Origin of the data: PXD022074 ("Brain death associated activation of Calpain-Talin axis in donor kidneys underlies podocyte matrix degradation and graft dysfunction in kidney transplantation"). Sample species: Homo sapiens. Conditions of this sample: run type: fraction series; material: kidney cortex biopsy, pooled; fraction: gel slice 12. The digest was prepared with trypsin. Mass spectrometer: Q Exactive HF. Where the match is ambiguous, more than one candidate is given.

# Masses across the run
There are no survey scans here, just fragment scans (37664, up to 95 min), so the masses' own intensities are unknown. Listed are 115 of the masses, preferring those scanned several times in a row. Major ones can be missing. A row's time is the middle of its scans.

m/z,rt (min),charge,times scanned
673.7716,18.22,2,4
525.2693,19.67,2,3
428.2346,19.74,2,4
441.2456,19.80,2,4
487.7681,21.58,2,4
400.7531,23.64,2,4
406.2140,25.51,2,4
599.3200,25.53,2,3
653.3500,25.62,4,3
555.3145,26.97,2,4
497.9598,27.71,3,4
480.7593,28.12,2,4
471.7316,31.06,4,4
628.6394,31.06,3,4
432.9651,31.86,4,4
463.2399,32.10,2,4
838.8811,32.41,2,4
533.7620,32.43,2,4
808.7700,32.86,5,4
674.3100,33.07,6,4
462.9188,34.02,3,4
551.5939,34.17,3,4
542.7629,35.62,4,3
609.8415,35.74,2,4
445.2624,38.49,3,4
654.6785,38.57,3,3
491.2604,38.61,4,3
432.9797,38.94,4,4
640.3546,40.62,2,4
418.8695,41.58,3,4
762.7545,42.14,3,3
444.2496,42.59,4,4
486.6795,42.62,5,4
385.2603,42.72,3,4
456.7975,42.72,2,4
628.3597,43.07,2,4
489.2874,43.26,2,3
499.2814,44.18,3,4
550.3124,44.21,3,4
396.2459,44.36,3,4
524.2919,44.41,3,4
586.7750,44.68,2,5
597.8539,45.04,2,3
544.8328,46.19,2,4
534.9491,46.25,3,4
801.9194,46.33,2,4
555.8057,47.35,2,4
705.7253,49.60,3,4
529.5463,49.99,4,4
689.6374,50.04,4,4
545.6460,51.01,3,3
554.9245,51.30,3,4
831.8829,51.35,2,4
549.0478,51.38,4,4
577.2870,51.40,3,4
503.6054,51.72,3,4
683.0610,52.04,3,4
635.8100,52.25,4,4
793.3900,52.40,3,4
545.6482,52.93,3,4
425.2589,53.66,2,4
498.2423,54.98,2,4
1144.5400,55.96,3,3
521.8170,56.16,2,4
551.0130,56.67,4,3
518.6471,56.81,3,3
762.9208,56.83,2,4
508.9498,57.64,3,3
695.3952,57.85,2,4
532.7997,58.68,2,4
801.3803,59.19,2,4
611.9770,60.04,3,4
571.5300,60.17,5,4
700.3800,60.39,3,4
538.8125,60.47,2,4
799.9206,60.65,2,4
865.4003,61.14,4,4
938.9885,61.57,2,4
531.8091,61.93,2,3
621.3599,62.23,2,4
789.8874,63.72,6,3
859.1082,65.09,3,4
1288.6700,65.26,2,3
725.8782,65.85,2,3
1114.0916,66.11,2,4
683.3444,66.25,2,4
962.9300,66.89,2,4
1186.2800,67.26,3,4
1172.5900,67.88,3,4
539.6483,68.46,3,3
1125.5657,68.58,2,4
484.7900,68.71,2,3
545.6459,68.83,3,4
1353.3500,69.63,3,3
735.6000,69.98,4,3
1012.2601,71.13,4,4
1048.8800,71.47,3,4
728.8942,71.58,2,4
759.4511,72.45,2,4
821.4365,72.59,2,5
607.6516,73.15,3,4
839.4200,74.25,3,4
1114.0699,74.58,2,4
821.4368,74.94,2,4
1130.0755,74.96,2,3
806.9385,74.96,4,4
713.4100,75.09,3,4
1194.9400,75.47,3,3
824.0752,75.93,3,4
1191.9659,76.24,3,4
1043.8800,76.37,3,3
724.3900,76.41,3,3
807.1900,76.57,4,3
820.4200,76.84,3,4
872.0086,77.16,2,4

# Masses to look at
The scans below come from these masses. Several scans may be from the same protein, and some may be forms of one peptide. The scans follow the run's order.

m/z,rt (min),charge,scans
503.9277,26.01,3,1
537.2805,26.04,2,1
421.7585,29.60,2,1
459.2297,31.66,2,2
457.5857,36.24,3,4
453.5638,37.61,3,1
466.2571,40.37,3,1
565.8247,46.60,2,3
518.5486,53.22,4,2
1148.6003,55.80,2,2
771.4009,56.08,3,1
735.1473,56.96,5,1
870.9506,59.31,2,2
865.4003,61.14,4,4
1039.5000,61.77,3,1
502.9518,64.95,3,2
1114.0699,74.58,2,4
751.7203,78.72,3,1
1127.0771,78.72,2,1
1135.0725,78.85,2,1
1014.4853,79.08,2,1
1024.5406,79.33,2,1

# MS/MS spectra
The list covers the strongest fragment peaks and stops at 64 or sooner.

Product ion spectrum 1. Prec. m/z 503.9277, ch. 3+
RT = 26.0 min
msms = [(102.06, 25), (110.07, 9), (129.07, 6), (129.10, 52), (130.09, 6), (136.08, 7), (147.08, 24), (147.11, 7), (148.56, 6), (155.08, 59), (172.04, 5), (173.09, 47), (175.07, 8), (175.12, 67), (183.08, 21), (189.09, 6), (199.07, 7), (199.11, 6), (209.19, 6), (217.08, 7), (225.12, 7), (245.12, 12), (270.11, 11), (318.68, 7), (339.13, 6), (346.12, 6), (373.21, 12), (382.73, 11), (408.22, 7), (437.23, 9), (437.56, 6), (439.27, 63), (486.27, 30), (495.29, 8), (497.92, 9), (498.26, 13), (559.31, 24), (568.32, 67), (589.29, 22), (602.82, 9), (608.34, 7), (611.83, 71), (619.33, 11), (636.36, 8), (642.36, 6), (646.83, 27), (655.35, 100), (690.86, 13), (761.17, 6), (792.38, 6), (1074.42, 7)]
Likeliest peptide: EASSEELKAAYRR (high)
From: DnaJ homolog subfamily C member 11 (DNAJC11, Q9NVH1)
Labelled peaks: a1 102.06 | imm Y 136.08 | int(SS-CO) 147.08 | a2 173.09 | int(SS) 175.07 | y1 175.12 | b2-H2O 183.08 | int(SE-CO) 189.09 | int(SE-H2O) 199.07 | int(SE) 217.08 | b3-H2O 270.11 | y5²⁺ 318.68 | int(SEE) 346.12 | y6²⁺ 382.73 | y10³⁺ 408.22 | y11³⁺ 437.23 | y7²⁺ 439.27 | precursor-NH3³⁺ 498.26 | y9-H2O²⁺ 559.31 | y9²⁺ 568.32 | y10-H2O²⁺ 602.82 | y10²⁺ 611.83 | y5-NH3 619.33 | y5 636.36 | y11-NH3²⁺ 646.83 | y11²⁺ 655.35 | y12²⁺ 690.86

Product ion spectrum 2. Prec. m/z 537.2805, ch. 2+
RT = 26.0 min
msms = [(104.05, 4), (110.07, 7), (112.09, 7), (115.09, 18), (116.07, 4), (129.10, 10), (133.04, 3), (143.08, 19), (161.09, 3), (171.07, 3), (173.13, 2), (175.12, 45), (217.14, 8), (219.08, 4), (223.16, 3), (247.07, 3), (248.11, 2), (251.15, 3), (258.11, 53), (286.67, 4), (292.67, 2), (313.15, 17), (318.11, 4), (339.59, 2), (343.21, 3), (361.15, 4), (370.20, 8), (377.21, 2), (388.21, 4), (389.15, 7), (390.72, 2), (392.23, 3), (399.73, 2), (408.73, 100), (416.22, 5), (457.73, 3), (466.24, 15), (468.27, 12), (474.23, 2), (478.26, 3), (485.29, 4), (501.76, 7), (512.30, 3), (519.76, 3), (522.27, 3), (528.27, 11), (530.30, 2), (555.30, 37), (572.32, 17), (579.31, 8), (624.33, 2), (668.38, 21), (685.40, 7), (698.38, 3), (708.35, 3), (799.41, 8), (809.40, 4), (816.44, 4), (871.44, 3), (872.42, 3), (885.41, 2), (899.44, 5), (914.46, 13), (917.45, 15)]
Likeliest peptide: AADMLSGPRR (high)
From: Delta-1-pyrroline-5-carboxylate dehydrogenase, mitochondrial (ALDH4A1, P30038)
Labelled peaks: imm M 104.05 | imm R-NH3 112.09 | a2 115.09 | b2 143.08 | y1 175.12 | int(DM-CO) 219.08 | int(DM) 247.07 | b3 258.11 | y5²⁺ 286.67 | int(ADM) 318.11 | y6²⁺ 343.21 | a4 361.15 | b4 389.15 | y7-H2O²⁺ 399.73 | y7²⁺ 408.73 | y8-NH3²⁺ 457.73 | y8²⁺ 466.24 | y4-NH3 468.27 | y4 485.29 | y9²⁺ 501.76 | precursor-H2O²⁺ 528.27 | y5-NH3 555.30 | y5 572.32 | y6-NH3 668.38 | y6 685.40 | y7-NH3 799.41 | y7 816.44 | a9 871.44 | b9 899.44 | y8-NH3 914.46

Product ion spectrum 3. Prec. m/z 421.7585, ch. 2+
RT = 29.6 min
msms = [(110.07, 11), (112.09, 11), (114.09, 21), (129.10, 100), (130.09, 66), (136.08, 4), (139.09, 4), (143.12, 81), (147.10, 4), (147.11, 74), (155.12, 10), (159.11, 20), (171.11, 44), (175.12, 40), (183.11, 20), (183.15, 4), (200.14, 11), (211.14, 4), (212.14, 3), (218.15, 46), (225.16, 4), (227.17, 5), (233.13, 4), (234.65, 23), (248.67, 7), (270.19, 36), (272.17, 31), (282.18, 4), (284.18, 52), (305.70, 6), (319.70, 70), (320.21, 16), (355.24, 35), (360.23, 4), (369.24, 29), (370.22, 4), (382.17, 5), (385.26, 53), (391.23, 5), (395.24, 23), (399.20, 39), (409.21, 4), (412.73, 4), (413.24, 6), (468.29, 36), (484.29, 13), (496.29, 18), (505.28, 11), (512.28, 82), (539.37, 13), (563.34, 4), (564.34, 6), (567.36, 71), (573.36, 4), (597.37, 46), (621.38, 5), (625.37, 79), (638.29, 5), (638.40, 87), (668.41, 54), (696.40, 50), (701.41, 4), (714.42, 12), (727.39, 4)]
Likeliest peptide: (+42.01)-RAEILAK (medium)
From: Delta-1-pyrroline-5-carboxylate dehydrogenase, mitochondrial (ALDH4A1, P30038), if the peptide is right
Labelled peaks: imm R-NH3 112.09 | y1-H2O 129.10 | y1-NH3 130.09 | y1 147.11 | y2-H2O 200.14 | y2 218.15 | b3-NH3 382.17 | b3 399.20 | precursor-NH3²⁺ 413.24 | a4 484.29 | b4 512.28 | y5 573.36 | a5 597.37 | b5 625.37 | a6 668.41 | b6 696.40

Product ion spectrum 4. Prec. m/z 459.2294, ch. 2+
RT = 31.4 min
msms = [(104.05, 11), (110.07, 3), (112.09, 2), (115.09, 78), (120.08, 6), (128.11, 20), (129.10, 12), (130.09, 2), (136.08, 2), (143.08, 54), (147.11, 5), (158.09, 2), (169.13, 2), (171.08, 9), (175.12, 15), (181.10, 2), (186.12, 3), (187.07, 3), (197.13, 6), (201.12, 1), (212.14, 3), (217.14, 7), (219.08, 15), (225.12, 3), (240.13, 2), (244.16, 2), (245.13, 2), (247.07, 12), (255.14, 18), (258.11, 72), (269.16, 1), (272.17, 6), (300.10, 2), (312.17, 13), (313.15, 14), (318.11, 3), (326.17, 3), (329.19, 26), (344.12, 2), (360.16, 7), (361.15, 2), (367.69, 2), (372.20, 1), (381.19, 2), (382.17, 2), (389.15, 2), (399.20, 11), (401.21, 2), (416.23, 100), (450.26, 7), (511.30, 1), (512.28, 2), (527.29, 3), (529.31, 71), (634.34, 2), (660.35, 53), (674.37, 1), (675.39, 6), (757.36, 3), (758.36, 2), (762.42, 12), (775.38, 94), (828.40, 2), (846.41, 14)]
Against scan 2, this peptide measures about 156.10 Da lighter. Recurring here: that scan's b2, b3, b4 and y1. Moved by the same mass: scan 2's y4 to 329.19 (y3 here), y5 to 416.23 (y4 here), y6 to 529.31 (y5 here), y7 to 660.35 (y6 here).
Likeliest peptide: AADMLSGPR (high)
From: Delta-1-pyrroline-5-carboxylate dehydrogenase, mitochondrial (ALDH4A1, P30038)
Labelled peaks: imm M 104.05 | imm R-NH3 112.09 | a2 115.09 | b2 143.08 | y1-NH3 158.09 | y1 175.12 | int(AD) 187.07 | int(LS) 201.12 | int(DM-CO) 219.08 | int(DM) 247.07 | y2-NH3 255.14 | b3 258.11 | y2 272.17 | y3-NH3 312.17 | int(ADM) 318.11 | y3 329.19 | int(DML) 360.16 | a4 361.15 | b4 389.15 | y4-NH3 399.20 | y4 416.23 | y5-H2O 511.30 | y5-NH3 512.28 | y5 529.31 | y6 660.35 | y7-H2O 757.36 | y7 775.38 | y8-H2O 828.40 | y8 846.41

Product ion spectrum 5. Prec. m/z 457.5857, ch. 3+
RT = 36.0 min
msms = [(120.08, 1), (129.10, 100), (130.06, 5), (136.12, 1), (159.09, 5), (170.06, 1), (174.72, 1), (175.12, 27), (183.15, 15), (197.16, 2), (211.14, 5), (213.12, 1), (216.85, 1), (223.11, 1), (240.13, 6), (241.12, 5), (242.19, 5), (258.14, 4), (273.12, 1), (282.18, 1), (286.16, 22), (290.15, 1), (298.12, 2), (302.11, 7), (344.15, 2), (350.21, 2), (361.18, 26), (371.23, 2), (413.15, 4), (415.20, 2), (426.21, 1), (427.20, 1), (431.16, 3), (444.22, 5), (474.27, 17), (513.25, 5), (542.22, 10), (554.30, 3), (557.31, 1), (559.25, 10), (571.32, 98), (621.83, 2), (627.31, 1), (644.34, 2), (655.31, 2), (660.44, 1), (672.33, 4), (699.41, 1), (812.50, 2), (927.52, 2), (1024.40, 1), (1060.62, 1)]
Likeliest peptide: KEWDLKPIADR (high)
From: Delta-1-pyrroline-5-carboxylate dehydrogenase, mitochondrial (ALDH4A1, P30038)
Labelled peaks: imm W 159.09 | y1 175.12 | int(PI-CO) 183.15 | int(PI) 211.14 | b2-H2O 240.13 | b2-NH3 241.12 | int(LK) 242.19 | b2 258.14 | y2-NH3 273.12 | int(PIA) 282.18 | y5²⁺ 286.16 | y2 290.15 | int(WD) 302.11 | y3-NH3 344.15 | y6²⁺ 350.21 | y3 361.18 | int(EWD-H2O) 413.15 | int(WDL) 415.20 | b3-H2O 426.21 | b3-NH3 427.20 | int(EWD) 431.16 | b3 444.22 | y4 474.27 | b4-NH3 542.22 | y5-NH3 554.30 | y9²⁺ 557.31 | b4 559.25 | y5 571.32 | y10²⁺ 621.83 | a5 644.34 | b5-NH3 655.31 | b5 672.33 | y6 699.41 | y7 812.50 | y8 927.52

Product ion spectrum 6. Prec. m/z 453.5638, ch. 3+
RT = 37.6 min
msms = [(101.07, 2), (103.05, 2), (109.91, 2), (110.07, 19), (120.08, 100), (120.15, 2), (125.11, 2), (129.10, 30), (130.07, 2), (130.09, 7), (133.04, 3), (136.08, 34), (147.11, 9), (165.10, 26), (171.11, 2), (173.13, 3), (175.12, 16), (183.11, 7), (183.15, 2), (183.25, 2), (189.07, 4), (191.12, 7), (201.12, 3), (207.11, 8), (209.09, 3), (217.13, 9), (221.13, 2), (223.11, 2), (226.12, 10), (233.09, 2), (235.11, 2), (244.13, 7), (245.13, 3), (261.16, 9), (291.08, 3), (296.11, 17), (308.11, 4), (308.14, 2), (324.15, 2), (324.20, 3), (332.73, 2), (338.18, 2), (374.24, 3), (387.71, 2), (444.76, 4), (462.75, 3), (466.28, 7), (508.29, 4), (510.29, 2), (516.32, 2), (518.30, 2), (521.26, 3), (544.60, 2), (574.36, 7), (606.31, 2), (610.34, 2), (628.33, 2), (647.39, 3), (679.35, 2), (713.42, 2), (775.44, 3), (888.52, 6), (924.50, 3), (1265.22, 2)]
Likeliest peptide: FC(+57.02)YADKSLLNK (high)
From: Delta-1-pyrroline-5-carboxylate dehydrogenase, mitochondrial (ALDH4A1, P30038)
Labelled peaks: imm F 120.08 | y1-H2O 129.10 | y1-NH3 130.09 | imm C(cam) 133.04 | imm Y 136.08 | y1 147.11 | int(SL-CO) 173.13 | int(SL-H2O) 183.11 | int(SL) 201.12 | int(YA-CO) 207.11 | int(YA) 235.11 | y2-NH3 244.13 | y2 261.16 | b2 308.11 | y3 374.24 | y8²⁺ 444.76 | y5 574.36 | y10²⁺ 606.31 | y8 888.52

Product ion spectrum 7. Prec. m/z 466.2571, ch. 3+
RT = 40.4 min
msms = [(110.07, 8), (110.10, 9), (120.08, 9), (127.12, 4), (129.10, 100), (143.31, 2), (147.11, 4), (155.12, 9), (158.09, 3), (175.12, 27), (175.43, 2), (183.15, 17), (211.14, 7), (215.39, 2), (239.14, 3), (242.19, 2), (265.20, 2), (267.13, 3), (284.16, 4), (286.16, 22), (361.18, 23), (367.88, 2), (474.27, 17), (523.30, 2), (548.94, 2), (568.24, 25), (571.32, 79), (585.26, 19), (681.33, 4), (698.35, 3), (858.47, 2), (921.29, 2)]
Compared with scan 5, the neutral mass is about 26.01 Da heavier. Recurring here: that scan's y1, y3, y4, y5 and y5²⁺. Shifted by that mass: that scan's b2 to 284.16, b4 to 585.26, b5 to 698.35.
Likeliest peptide: (+26.02)-KEWDLKPIADR (fairly high)
From: Delta-1-pyrroline-5-carboxylate dehydrogenase, mitochondrial (ALDH4A1, P30038)
Labelled peaks: a1 127.12 | b1 155.12 | y1-NH3 158.09 | y1 175.12 | int(PI-CO) 183.15 | int(PI) 211.14 | int(LK) 242.19 | b2-NH3 267.13 | b2 284.16 | y5²⁺ 286.16 | y3 361.18 | y4 474.27 | b4-NH3 568.24 | y5 571.32 | b4 585.26 | b5-NH3 681.33 | b5 698.35

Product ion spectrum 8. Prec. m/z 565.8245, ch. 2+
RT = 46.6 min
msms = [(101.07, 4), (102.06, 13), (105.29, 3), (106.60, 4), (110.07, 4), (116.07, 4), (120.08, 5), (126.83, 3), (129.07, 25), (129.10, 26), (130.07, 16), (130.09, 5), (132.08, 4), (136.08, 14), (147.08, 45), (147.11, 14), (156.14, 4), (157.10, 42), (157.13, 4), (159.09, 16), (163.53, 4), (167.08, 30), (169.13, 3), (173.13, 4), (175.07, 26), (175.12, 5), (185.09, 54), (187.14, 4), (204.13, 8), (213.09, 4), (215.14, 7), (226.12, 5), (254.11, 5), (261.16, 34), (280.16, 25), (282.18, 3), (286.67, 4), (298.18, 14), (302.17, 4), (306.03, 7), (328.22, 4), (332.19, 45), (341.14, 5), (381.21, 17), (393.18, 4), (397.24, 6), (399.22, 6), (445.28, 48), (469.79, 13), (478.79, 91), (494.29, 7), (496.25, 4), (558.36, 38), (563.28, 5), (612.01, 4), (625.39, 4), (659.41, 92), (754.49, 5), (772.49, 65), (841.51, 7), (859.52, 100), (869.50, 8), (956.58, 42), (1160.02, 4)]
Likeliest peptide: SSPSLTILAGGK (high)
From: Delta-1-pyrroline-5-carboxylate dehydrogenase, mitochondrial (ALDH4A1, P30038)
Labelled peaks: int(AG-CO) 101.07 | int(AG) 129.07 | y1-H2O 129.10 | y1-NH3 130.09 | a2 147.08 | y1 147.11 | int(SP-CO) 157.10 | int(SP-H2O) 167.08 | b2 175.07 | int(SP) 185.09 | int(LT-CO) 187.14 | y2 204.13 | int(LT) 215.14 | b3-H2O 254.11 | y3 261.16 | int(PSL-H2O) 280.16 | int(PSL) 298.18 | int(SLT) 302.17 | int(LTI) 328.22 | y4 332.19 | b4-H2O 341.14 | int(PSLT) 399.22 | y5 445.28 | y10-H2O²⁺ 469.79 | y10²⁺ 478.79 | y6 558.36 | int(PSLTIL) 625.39 | y7 659.41 | y8 772.49 | y9-H2O 841.51 | y9 859.52 | y10 956.58

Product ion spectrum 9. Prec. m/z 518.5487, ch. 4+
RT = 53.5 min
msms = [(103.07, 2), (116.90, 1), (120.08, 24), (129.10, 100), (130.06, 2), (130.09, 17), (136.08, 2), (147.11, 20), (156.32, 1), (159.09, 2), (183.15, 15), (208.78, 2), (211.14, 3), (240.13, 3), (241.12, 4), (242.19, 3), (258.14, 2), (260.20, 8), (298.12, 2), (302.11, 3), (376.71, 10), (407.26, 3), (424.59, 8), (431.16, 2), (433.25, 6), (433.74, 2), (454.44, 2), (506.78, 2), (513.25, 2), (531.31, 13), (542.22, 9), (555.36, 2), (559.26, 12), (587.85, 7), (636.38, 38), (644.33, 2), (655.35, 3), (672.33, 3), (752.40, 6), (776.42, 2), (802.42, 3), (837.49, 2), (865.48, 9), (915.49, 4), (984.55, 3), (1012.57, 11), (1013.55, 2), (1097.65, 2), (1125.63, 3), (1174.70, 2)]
Relative to scan 5, the neutral mass is about 700.43 Da heavier. Recurring here: that scan's b2, b4 and b5. Shifted by that mass, divided by the ion's charge: that scan's y4 to 1174.70 (y10 here), y5²⁺ to 636.38 (y11²⁺ here).
Likeliest peptide: KEWDLKPIADRAQIFLK (high)
From: Delta-1-pyrroline-5-carboxylate dehydrogenase, mitochondrial (ALDH4A1, P30038)
Labelled peaks: imm F 120.08 | y1-H2O 129.10 | y1-NH3 130.09 | y1 147.11 | imm W 159.09 | int(PI-CO) 183.15 | int(PI) 211.14 | b2-H2O 240.13 | b2-NH3 241.12 | y2-H2O 242.19 | b2 258.14 | y2 260.20 | int(WD) 302.11 | y3 407.26 | y11³⁺ 424.59 | int(EWD) 431.16 | y9²⁺ 531.31 | b4-NH3 542.22 | b4 559.26 | y10²⁺ 587.85 | y11²⁺ 636.38 | b5 672.33 | b13²⁺ 776.42 | y10 1174.70

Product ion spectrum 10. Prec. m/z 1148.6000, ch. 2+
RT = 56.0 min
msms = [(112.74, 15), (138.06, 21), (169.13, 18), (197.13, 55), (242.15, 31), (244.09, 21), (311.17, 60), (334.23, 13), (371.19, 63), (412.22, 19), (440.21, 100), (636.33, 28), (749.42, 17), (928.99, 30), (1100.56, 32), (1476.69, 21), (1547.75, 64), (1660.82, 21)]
Likeliest peptide: (+26.02)-VANEPVLAFTQGSPERDALQK (low)
From: Delta-1-pyrroline-5-carboxylate dehydrogenase, mitochondrial (ALDH4A1, P30038), if the peptide is right
Labelled peaks: a2 169.13 | b2 197.13 | int(LQ) 242.15 | int(NE) 244.09 | b3 311.17 | b4 440.21 | b6 636.33 | b7 749.42 | y17²⁺ 928.99 | y10 1100.56 | y14 1547.75

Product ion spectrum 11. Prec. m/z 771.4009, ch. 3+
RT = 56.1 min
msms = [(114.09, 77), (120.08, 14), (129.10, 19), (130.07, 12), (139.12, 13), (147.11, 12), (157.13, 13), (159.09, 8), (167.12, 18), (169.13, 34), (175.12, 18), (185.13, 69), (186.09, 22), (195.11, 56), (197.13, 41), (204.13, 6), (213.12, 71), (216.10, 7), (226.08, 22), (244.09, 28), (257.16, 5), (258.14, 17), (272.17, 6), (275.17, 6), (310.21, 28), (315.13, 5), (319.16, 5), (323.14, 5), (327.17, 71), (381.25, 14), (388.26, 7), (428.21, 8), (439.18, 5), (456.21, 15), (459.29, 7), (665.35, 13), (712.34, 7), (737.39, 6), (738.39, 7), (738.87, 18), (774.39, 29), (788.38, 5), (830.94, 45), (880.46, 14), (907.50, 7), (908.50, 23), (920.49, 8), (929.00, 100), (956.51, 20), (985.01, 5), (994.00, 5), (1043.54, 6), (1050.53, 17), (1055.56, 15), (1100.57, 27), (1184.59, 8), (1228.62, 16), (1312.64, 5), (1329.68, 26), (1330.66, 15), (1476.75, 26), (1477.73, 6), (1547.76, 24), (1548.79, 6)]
Likeliest peptide: (+42.01)-VANEPVLAFTQGSPERDALQK (medium)
From: Delta-1-pyrroline-5-carboxylate dehydrogenase, mitochondrial (ALDH4A1, P30038), if the peptide is right
Labelled peaks: a1 114.09 | imm F 120.08 | y1-H2O 129.10 | y1 147.11 | int(PV-CO) 169.13 | a2 185.13 | int(AN) 186.09 | b2-H2O 195.11 | int(PV) 197.13 | b2 213.12 | int(NE-CO) 216.10 | int(NE-H2O) 226.08 | int(NE) 244.09 | y2-H2O 257.16 | y2-NH3 258.14 | y2 275.17 | int(PVL) 310.21 | int(ANE) 315.13 | b3 327.17 | int(PVLA) 381.25 | y3 388.26 | a4 428.21 | b4-NH3 439.18 | b4 456.21 | y4 459.29 | y12²⁺ 665.35 | y13²⁺ 738.87 | y14²⁺ 774.39 | y15²⁺ 830.94 | y16²⁺ 880.46 | y17-NH3²⁺ 920.49 | y17²⁺ 929.00 | y8 956.51 | y18-NH3²⁺ 985.01 | y9 1043.54 | y19²⁺ 1050.53 | y10 1100.57 | y11 1228.62 | y12-NH3 1312.64 | y12 1329.68 | y13 1476.75 | y14 1547.76

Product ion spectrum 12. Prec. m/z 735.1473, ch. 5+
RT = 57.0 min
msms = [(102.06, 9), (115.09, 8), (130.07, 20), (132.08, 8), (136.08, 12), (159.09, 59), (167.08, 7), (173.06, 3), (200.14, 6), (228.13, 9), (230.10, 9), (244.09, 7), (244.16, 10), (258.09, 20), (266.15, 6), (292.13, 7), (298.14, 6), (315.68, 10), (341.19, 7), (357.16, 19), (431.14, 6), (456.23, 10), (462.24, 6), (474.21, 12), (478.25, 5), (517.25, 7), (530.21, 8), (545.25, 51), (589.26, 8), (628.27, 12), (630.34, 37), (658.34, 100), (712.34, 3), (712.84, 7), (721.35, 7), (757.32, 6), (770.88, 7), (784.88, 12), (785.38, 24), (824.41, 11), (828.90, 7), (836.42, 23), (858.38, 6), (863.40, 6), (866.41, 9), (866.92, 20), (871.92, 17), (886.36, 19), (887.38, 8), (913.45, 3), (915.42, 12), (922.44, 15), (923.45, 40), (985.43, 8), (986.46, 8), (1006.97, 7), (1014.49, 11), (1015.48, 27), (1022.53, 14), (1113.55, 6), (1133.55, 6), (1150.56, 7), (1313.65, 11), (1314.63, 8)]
Likeliest peptide: GRMEAIPC(+57.02)VVGDEEVWTSDVQYQVSPFNHGHK (high)
From: Delta-1-pyrroline-5-carboxylate dehydrogenase, mitochondrial (ALDH4A1, P30038)
Labelled peaks: imm E 102.06 | imm Y 136.08 | imm W 159.09 | int(GD) 173.06 | int(VQ-CO) 200.14 | int(VQ) 228.13 | int(PC(+57.02)-CO) 230.10 | int(PC(+57.02)) 258.09 | int(QY) 292.13 | y3 341.19 | int(PC(+57.02)V) 357.16 | int(GDEE) 431.14 | int(PC(+57.02)VV) 456.23 | y8²⁺ 462.24 | b4 474.21 | y4 478.25 | a5 517.25 | b5 545.25 | int(PC(+57.02)VVGD) 628.27 | a6 630.34 | b6 658.34 | y12-H2O²⁺ 712.34 | y12-NH3²⁺ 712.84 | y12²⁺ 721.35 | y13²⁺ 770.88 | y7 836.42 | y15-NH3²⁺ 863.40 | y15²⁺ 871.92 | y16-H2O²⁺ 913.45 | b8 915.42 | y16²⁺ 922.44 | y8 923.45 | y17-NH3²⁺ 1006.97 | b9 1014.49 | y17²⁺ 1015.48 | y9 1022.53 | b10 1113.55 | y10-NH3 1133.55 | y10 1150.56 | y11 1313.65

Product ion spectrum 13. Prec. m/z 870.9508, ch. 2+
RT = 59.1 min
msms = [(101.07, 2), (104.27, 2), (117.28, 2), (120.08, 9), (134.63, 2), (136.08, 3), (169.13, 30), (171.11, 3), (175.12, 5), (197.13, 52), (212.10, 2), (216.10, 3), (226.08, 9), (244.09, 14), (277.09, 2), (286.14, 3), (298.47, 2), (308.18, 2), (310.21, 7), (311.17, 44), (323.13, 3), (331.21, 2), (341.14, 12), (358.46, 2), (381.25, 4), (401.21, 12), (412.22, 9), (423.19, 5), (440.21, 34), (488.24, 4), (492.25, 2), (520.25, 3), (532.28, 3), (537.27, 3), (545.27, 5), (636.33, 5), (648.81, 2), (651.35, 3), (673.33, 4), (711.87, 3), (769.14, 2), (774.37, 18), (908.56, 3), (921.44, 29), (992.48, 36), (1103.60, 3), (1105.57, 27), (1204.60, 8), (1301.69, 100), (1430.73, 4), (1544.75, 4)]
Likeliest peptide: (+26.02)-VANEPVLAFTQGSPER (fairly high)
From: Delta-1-pyrroline-5-carboxylate dehydrogenase, mitochondrial (ALDH4A1, P30038)
Labelled peaks: imm Q 101.07 | imm F 120.08 | a2 169.13 | y1 175.12 | b2 197.13 | int(NE-CO) 216.10 | int(NE-H2O) 226.08 | int(NE) 244.09 | int(PVL) 310.21 | b3 311.17 | int(NEP-H2O) 323.13 | int(NEP) 341.14 | int(PVLA) 381.25 | y3 401.21 | a4 412.22 | b4-NH3 423.19 | b4 440.21 | y4 488.24 | b5-NH3 520.25 | b5 537.27 | y5 545.27 | b6 636.33 | y12²⁺ 651.35 | y6 673.33 | y7 774.37 | y8 921.44 | y9 992.48 | y10 1105.57 | y12 1301.69 | y13 1430.73 | y14 1544.75

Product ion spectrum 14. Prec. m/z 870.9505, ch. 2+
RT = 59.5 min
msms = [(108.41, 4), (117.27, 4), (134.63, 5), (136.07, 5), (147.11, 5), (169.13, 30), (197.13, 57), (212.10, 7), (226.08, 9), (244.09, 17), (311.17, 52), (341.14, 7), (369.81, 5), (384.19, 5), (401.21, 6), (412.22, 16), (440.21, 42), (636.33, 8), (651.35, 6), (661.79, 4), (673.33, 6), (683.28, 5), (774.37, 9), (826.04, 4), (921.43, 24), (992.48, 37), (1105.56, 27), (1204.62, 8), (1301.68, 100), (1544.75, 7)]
The same precursor as scan 13 and at about the same time. Shared peaks include that scan's y6, y7, y8, y9, y10, y12, y12²⁺ and y14.
Likeliest peptide: (+26.02)-VANEPVLAFTQGSPER (fairly high)
From: Delta-1-pyrroline-5-carboxylate dehydrogenase, mitochondrial (ALDH4A1, P30038)
Labelled peaks: a2 169.13 | b2 197.13 | int(NE-H2O) 226.08 | int(NE) 244.09 | b3 311.17 | int(NEP) 341.14 | y3-NH3 384.19 | y3 401.21 | a4 412.22 | b4 440.21 | b6 636.33 | y12²⁺ 651.35 | y6 673.33 | y7 774.37 | y8 921.43 | y9 992.48 | y10 1105.56 | y11 1204.62 | y12 1301.68 | y14 1544.75

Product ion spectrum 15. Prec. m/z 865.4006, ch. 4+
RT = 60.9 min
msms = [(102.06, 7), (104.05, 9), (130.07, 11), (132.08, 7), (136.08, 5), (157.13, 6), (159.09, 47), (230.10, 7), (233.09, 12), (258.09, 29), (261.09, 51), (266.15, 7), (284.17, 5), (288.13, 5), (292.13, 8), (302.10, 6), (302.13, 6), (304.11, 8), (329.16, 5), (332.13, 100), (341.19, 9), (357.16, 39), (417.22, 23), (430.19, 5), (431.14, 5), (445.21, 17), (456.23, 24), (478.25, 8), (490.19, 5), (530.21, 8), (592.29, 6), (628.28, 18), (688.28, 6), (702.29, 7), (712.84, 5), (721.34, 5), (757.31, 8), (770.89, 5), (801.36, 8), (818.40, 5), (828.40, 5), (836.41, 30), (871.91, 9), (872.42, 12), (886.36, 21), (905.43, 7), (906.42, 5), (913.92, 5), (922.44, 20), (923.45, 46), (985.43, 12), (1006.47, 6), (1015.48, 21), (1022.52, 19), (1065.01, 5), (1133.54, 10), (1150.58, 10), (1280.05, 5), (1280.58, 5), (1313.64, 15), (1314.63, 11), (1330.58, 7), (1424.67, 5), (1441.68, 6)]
Relative to scan 12, this peptide measures about 213.13 Da lighter. Recurring here: scan 12's y9, y10, y11, y12²⁺, y13²⁺, y15²⁺, y16²⁺ and y17²⁺. Moved by the same mass: scan 12's b4 to 261.09 (b2 here), b5 to 332.13 (b3 here), b6 to 445.21 (b4 here), b8 to 702.29 (b6 here), b9 to 801.36 (b7 here).
Likeliest peptide: MEAIPC(+57.02)VVGDEEVWTSDVQYQVSPFNHGHK (high)
From: Delta-1-pyrroline-5-carboxylate dehydrogenase, mitochondrial (ALDH4A1, P30038)
Labelled peaks: imm E 102.06 | imm M 104.05 | imm Y 136.08 | imm W 159.09 | int(PC(+57.02)-CO) 230.10 | a2 233.09 | int(PC(+57.02)) 258.09 | b2 261.09 | y2 284.17 | y5-NH3²⁺ 288.13 | int(QY) 292.13 | int(GDE) 302.10 | int(SDV) 302.13 | int(TSD) 304.11 | b3 332.13 | y3 341.19 | int(PC(+57.02)V) 357.16 | a4 417.22 | int(SDVQ) 430.19 | int(GDEE) 431.14 | b4 445.21 | int(PC(+57.02)VV) 456.23 | y4 478.25 | int(WTSD) 490.19 | y5 592.29 | int(PC(+57.02)VVGD) 628.28 | b6 702.29 | y12-NH3²⁺ 712.84 | y12²⁺ 721.34 | y13²⁺ 770.89 | b7 801.36 | y14²⁺ 828.40 | y7 836.41 | y15²⁺ 871.91 | y8-H2O 905.43 | y8-NH3 906.42 | y16-NH3²⁺ 913.92 | y16²⁺ 922.44 | y8 923.45 | y17-H2O²⁺ 1006.47 | y17²⁺ 1015.48 | y9 1022.52 | y18²⁺ 1065.01 | y10-NH3 1133.54 | y10 1150.58 | y11 1313.64 | b12 1330.58 | y12-NH3 1424.67 | y12 1441.68

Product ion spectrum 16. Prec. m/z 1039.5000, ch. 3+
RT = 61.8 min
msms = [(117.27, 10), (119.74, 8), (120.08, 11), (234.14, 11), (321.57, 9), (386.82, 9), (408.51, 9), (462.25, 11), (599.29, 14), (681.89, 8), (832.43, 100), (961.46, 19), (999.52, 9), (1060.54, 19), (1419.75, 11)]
Likeliest peptide: SSPSLTILAGGKC(+57.02)DDSVGYFVEPC(+57.02)IVESK at M+1 (low)
From: Delta-1-pyrroline-5-carboxylate dehydrogenase, mitochondrial (ALDH4A1, P30038), if the peptide is right
Labelled peaks: imm F 120.08 | y2 234.14 | y4 462.25 | y7 832.43 | y8 961.46 | y9 1060.54

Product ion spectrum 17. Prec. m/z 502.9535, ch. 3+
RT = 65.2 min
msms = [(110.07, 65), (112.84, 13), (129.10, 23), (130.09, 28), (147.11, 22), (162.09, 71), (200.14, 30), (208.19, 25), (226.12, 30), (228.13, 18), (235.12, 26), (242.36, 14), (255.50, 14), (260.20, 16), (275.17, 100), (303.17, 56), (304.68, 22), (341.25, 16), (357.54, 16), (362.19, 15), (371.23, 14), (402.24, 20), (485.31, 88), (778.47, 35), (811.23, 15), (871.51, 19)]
Likeliest peptide: (+26.02)-LYVPHSLWPQIK (fairly high)
From: Delta-1-pyrroline-5-carboxylate dehydrogenase, mitochondrial (ALDH4A1, P30038)
Labelled peaks: imm H 110.07 | y1-H2O 129.10 | y1-NH3 130.09 | y1 147.11 | int(PQ) 226.12 | int(PH) 235.12 | y2 260.20 | a2 275.17 | b2 303.17 | b6²⁺ 362.19 | y3-NH3 371.23 | b3 402.24 | y4 485.31 | y7 871.51

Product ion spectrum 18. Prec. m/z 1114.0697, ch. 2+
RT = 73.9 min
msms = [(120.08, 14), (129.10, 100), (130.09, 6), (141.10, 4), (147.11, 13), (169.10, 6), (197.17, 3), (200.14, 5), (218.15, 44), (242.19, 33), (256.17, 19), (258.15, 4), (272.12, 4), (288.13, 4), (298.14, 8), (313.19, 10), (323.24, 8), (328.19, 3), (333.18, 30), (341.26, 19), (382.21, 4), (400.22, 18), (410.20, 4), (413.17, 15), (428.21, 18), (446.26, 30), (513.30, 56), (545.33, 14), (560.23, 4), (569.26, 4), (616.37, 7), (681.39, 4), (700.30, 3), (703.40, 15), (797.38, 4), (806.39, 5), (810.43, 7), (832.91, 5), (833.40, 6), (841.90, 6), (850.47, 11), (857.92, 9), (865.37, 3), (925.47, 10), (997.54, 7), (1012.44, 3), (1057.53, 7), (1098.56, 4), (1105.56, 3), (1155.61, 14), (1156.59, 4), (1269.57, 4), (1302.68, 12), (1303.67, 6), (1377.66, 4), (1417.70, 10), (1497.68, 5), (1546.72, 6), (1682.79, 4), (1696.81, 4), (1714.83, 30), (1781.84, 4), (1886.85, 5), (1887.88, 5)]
Likeliest peptide: IKVGDPAEDFGTFFSAVIDAK (high)
From: Delta-1-pyrroline-5-carboxylate dehydrogenase, mitochondrial (ALDH4A1, P30038)
Labelled peaks: imm F 120.08 | y1-H2O 129.10 | y1-NH3 130.09 | int(PA-CO) 141.10 | y1 147.11 | int(PA) 169.10 | y2-H2O 200.14 | y2 218.15 | b2 242.19 | int(SAV) 258.15 | int(VGD) 272.12 | int(PAE) 298.14 | b3-H2O 323.24 | int(VID) 328.19 | y3 333.18 | b3 341.26 | int(KVGD) 400.22 | int(DPAE) 413.17 | y4 446.26 | b5 513.30 | y5 545.33 | int(PAEDF) 560.23 | y6 616.37 | b7 681.39 | y7 703.40 | b15-H2O²⁺ 797.38 | b15²⁺ 806.39 | b8 810.43 | b16-H2O²⁺ 832.91 | b16-NH3²⁺ 833.40 | b16²⁺ 841.90 | y8 850.47 | y16²⁺ 857.92 | b9 925.47 | y9 997.54 | y20²⁺ 1057.53 | y10 1098.56 | precursor-NH3²⁺ 1105.56 | y11 1155.61 | y12 1302.68 | b13 1377.66 | y13 1417.70 | y14 1546.72 | b16 1682.79 | y16-H2O 1696.81 | y16 1714.83 | y18 1886.85

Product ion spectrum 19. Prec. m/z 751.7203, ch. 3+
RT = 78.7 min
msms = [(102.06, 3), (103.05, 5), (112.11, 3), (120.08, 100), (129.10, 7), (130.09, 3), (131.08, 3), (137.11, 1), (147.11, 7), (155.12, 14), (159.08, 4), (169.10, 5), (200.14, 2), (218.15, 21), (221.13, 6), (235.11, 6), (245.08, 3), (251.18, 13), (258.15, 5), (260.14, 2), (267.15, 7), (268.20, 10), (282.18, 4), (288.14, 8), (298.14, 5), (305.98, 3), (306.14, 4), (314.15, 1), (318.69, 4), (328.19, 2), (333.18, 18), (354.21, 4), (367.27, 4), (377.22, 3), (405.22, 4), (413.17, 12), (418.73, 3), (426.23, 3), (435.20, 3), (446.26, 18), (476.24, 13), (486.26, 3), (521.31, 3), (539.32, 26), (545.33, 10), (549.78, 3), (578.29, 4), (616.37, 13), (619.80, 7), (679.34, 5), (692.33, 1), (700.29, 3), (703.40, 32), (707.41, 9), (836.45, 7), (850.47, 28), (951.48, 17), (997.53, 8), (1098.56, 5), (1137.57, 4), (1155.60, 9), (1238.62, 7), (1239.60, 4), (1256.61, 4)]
Against scan 18, the neutral mass is about 26.01 Da heavier. The peaks in common include scan 18's y3, y4, y5, y6, y7, y8, y9 and y11. Moved by the same mass: that scan's b2 to 268.20, b3 to 367.27, b5 to 539.32, b7 to 707.41, b8 to 836.45.
Likeliest peptide: (+26.02)-IKVGDPAEDFGTFFSAVIDAK (fairly high)
From: Delta-1-pyrroline-5-carboxylate dehydrogenase, mitochondrial (ALDH4A1, P30038)
Labelled peaks: imm E 102.06 | a1 112.11 | imm F 120.08 | y1-H2O 129.10 | y1-NH3 130.09 | int(GT-CO) 131.08 | y1 147.11 | int(GT) 159.08 | int(PA) 169.10 | y2-H2O 200.14 | y2 218.15 | int(FS) 235.11 | int(ED) 245.08 | b2-NH3 251.18 | int(SAV) 258.15 | b2 268.20 | int(FGT-H2O) 288.14 | int(PAE) 298.14 | int(FGT) 306.14 | b6²⁺ 318.69 | int(VID) 328.19 | y3 333.18 | b7²⁺ 354.21 | b3 367.27 | int(FSAV) 405.22 | int(DPAE) 413.17 | b8²⁺ 418.73 | y4 446.26 | b9²⁺ 476.24 | b5-H2O 521.31 | b5 539.32 | y5 545.33 | b10²⁺ 549.78 | b11²⁺ 578.29 | y6 616.37 | b12-H2O²⁺ 619.80 | y7 703.40 | b7 707.41 | b8 836.45 | y8 850.47 | b9 951.48 | y9 997.53 | b10 1098.56 | y11 1155.60 | b12-H2O 1238.62 | b12-NH3 1239.60 | b12 1256.61

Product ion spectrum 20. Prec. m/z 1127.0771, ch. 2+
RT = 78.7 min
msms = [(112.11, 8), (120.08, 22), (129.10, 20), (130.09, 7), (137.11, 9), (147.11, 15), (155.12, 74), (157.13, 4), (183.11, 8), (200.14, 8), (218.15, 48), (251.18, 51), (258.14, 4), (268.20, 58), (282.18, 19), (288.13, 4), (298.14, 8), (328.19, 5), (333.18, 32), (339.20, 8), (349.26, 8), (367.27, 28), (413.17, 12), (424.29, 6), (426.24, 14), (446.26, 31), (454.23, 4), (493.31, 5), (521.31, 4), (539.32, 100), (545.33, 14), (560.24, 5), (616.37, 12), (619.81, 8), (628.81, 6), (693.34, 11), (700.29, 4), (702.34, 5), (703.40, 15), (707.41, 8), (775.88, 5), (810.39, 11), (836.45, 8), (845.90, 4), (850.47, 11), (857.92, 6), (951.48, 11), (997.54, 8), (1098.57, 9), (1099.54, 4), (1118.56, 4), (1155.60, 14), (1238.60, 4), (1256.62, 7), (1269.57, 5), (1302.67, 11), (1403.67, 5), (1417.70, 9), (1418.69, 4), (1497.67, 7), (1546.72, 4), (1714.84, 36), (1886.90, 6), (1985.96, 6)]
Same neutral mass as scan 19, in a different charge state and at about the same time. Recurring here: that scan's y3, y4, y5, y6, y7, y8, y9 and y11.
Likeliest peptide: (+26.02)-IKVGDPAEDFGTFFSAVIDAK (fairly high)
From: Delta-1-pyrroline-5-carboxylate dehydrogenase, mitochondrial (ALDH4A1, P30038)
Labelled peaks: a1 112.11 | imm F 120.08 | y1-H2O 129.10 | y1-NH3 130.09 | y1 147.11 | y2-H2O 200.14 | y2 218.15 | b2-NH3 251.18 | int(SAV) 258.14 | b2 268.20 | int(PAE) 298.14 | int(VID) 328.19 | y3 333.18 | b3-H2O 349.26 | b3 367.27 | int(DPAE) 413.17 | b4 424.29 | y4 446.26 | b5-H2O 521.31 | b5 539.32 | y5 545.33 | int(PAEDF) 560.24 | y6 616.37 | b12-H2O²⁺ 619.81 | b12²⁺ 628.81 | b13-H2O²⁺ 693.34 | b13²⁺ 702.34 | y7 703.40 | b7 707.41 | b14²⁺ 775.88 | b15-H2O²⁺ 810.39 | b8 836.45 | b16-H2O²⁺ 845.90 | y8 850.47 | y16²⁺ 857.92 | b9 951.48 | y9 997.54 | precursor-NH3²⁺ 1118.56 | y11 1155.60 | b12-H2O 1238.60 | b12 1256.62 | y12 1302.67 | y13 1417.70 | y16 1714.84 | y18 1886.90 | y19 1985.96

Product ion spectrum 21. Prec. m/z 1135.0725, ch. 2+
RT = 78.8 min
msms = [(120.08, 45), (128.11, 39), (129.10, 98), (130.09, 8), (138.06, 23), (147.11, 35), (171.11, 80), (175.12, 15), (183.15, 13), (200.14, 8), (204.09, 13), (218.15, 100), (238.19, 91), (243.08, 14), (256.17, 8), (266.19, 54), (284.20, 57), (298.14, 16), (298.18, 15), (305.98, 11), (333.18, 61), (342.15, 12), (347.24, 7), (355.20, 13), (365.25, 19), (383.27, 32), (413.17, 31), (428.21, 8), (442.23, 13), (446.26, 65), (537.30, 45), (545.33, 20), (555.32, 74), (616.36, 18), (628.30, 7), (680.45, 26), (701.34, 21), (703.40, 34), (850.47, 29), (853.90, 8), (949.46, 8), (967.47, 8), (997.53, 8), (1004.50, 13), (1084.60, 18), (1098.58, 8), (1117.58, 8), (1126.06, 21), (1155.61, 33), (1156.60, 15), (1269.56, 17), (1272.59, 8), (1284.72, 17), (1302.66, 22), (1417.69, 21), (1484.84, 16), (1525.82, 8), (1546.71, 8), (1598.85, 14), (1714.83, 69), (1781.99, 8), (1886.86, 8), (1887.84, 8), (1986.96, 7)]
Relative to scan 18, the neutral mass is about 42.01 Da heavier. Shared peaks include that scan's y8, y9, y10, y11, y12, y13, y16 and y18. Shifted by that mass: scan 18's b2 to 284.20, b3 to 383.27, b5 to 555.32, b9 to 967.47.
Likeliest peptide: (+42.01)-IKVGDPAEDFGTFFSAVIDAK (fairly high)
From: Delta-1-pyrroline-5-carboxylate dehydrogenase, mitochondrial (ALDH4A1, P30038)
Labelled peaks: imm F 120.08 | a1 128.11 | y1-H2O 129.10 | y1-NH3 130.09 | y1 147.11 | int(AV) 171.11 | y2-H2O 200.14 | y2 218.15 | b2-H2O 266.19 | b2 284.20 | int(PAE) 298.14 | y3 333.18 | b3-H2O 365.25 | b3 383.27 | int(DPAE) 413.17 | y4 446.26 | b5-H2O 537.30 | y5 545.33 | b5 555.32 | y6 616.36 | b12-NH3²⁺ 628.30 | b13-H2O²⁺ 701.34 | y7 703.40 | y8 850.47 | b16-H2O²⁺ 853.90 | b9-H2O 949.46 | b9 967.47 | y9 997.53 | y10 1098.58 | precursor-H2O²⁺ 1126.06 | y11 1155.61 | b12 1272.59 | y12 1302.66 | y13 1417.69 | y16 1714.83 | y18 1886.86

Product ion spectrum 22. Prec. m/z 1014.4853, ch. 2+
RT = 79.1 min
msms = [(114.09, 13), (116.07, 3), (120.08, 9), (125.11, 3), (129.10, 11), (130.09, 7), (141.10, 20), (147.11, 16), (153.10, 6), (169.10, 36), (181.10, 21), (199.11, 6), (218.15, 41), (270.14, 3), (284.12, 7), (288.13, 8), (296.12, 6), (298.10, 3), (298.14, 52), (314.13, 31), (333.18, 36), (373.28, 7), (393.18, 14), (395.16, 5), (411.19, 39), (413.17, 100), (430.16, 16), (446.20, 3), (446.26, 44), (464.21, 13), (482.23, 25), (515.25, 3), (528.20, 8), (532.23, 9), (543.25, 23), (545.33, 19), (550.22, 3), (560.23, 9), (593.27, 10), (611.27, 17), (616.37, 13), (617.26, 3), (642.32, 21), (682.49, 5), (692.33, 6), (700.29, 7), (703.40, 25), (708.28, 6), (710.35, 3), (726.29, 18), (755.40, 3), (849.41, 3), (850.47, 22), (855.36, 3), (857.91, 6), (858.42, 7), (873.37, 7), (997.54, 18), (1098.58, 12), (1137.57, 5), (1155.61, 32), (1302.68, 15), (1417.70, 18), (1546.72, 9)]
Relative to scan 21, the neutral mass is about 241.17 Da lighter. Shared peaks include that scan's y6, y7, y8, y9, y10, y11, y12 and y13. Shifted by that mass: that scan's b5 to 314.13 (b3 here), b9 to 726.29 (b7 here).
Likeliest peptide: (+42.01)-VGDPAEDFGTFFSAVIDAK (medium)
From: Delta-1-pyrroline-5-carboxylate dehydrogenase, mitochondrial (ALDH4A1, P30038), if the peptide is right
Labelled peaks: a1 114.09 | imm F 120.08 | y1-H2O 129.10 | y1-NH3 130.09 | int(PA-CO) 141.10 | y1 147.11 | int(PA) 169.10 | b2-H2O 181.10 | b2 199.11 | y2 218.15 | int(DPA) 284.12 | b3-H2O 296.12 | int(PAE) 298.14 | b3 314.13 | y3 333.18 | b4-H2O 393.18 | b4 411.19 | int(DPAE) 413.17 | y4 446.26 | b5-H2O 464.21 | b5 482.23 | y5 545.33 | int(PAEDF) 560.23 | b6 611.27 | y6 616.37 | int(PAEDFG) 617.26 | y7 703.40 | b7-H2O 708.28 | b7 726.29 | y16-NH3²⁺ 849.41 | y8 850.47 | y16²⁺ 857.91 | y16²⁺ 13C 858.42 | b8 873.37 | y9 997.54 | y10 1098.58 | y11 1155.61 | y12 1302.68 | y13 1417.70

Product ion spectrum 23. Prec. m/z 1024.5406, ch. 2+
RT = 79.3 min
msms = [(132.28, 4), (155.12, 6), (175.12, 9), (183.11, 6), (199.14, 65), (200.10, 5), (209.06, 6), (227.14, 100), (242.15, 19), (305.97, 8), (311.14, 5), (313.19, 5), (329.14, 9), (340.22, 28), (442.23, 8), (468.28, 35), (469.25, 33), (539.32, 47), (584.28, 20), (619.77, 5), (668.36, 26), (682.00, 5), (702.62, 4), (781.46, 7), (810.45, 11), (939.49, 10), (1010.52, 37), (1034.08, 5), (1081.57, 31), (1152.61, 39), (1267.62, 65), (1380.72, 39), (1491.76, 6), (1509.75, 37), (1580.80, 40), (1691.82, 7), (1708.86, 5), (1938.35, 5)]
Likeliest peptide: (+26.02)-TVIQAEIDAAAELIDFFR (fairly high)
From: Delta-1-pyrroline-5-carboxylate dehydrogenase, mitochondrial (ALDH4A1, P30038)
Labelled peaks: y1 175.12 | a2 199.14 | int(QA) 200.10 | b2 227.14 | int(IQ) 242.15 | int(IQA) 313.19 | int(QAE) 329.14 | b3 340.22 | int(IQAE) 442.23 | b4 468.28 | y3 469.25 | b5 539.32 | y4 584.28 | b6 668.36 | b7 781.46 | y6 810.45 | y7 939.49 | y8 1010.52 | y9 1081.57 | y10 1152.61 | y11 1267.62 | y12 1380.72 | y13-H2O 1491.76 | y13 1509.75 | y14 1580.80 | y15-NH3 1691.82 | y15 1708.86

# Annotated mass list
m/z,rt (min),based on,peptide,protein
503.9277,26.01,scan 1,EASSEELKAAYRR,DNAJC11
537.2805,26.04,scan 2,AADMLSGPRR,ALDH4A1
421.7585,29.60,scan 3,(+42.01)-RAEILAK (uncertain),"ALDH4A1, if the peptide is right"
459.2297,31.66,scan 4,AADMLSGPR,ALDH4A1
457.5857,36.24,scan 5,KEWDLKPIADR,ALDH4A1
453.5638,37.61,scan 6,FC(+57.02)YADKSLLNK,ALDH4A1
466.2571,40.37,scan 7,(+26.02)-KEWDLKPIADR,ALDH4A1
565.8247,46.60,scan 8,SSPSLTILAGGK,ALDH4A1
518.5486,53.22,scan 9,KEWDLKPIADRAQIFLK,ALDH4A1
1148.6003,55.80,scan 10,(+26.02)-VANEPVLAFTQGSPERDALQK (only a guess),"ALDH4A1, if the peptide is right"
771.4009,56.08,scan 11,(+42.01)-VANEPVLAFTQGSPERDALQK (uncertain),"ALDH4A1, if the peptide is right"
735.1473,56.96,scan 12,GRMEAIPC(+57.02)VVGDEEVWTSDVQYQVSPFNHGHK,ALDH4A1
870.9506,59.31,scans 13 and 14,(+26.02)-VANEPVLAFTQGSPER,ALDH4A1
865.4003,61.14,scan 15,MEAIPC(+57.02)VVGDEEVWTSDVQYQVSPFNHGHK,ALDH4A1
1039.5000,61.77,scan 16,SSPSLTILAGGKC(+57.02)DDSVGYFVEPC(+57.02)IVESK at M+1 (uncertain),"ALDH4A1, if the peptide is right"
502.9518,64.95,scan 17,(+26.02)-LYVPHSLWPQIK,ALDH4A1
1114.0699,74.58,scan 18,IKVGDPAEDFGTFFSAVIDAK,ALDH4A1
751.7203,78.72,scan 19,(+26.02)-IKVGDPAEDFGTFFSAVIDAK,ALDH4A1
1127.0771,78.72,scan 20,(+26.02)-IKVGDPAEDFGTFFSAVIDAK,ALDH4A1
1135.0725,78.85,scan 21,(+42.01)-IKVGDPAEDFGTFFSAVIDAK,ALDH4A1
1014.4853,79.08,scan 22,(+42.01)-VGDPAEDFGTFFSAVIDAK (uncertain),"ALDH4A1, if the peptide is right"
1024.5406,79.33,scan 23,(+26.02)-TVIQAEIDAAAELIDFFR,ALDH4A1

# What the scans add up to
- Scans 2, 4, 5, 6, 7, 8, 9, 12, 13, 14, 15, 17, 18, 19, 20, 21 and 23: 12 peptides of Delta-1-pyrroline-5-carboxylate dehydrogenase, mitochondrial (ALDH4A1, P30038). These scans cover residues 32-47, 59-90, 94-104, 114-140, 154-171, 354-365, 375-395 and 409-420 of its 563 residues. Scans 3, 10, 11, 16 and 22 may belong here too.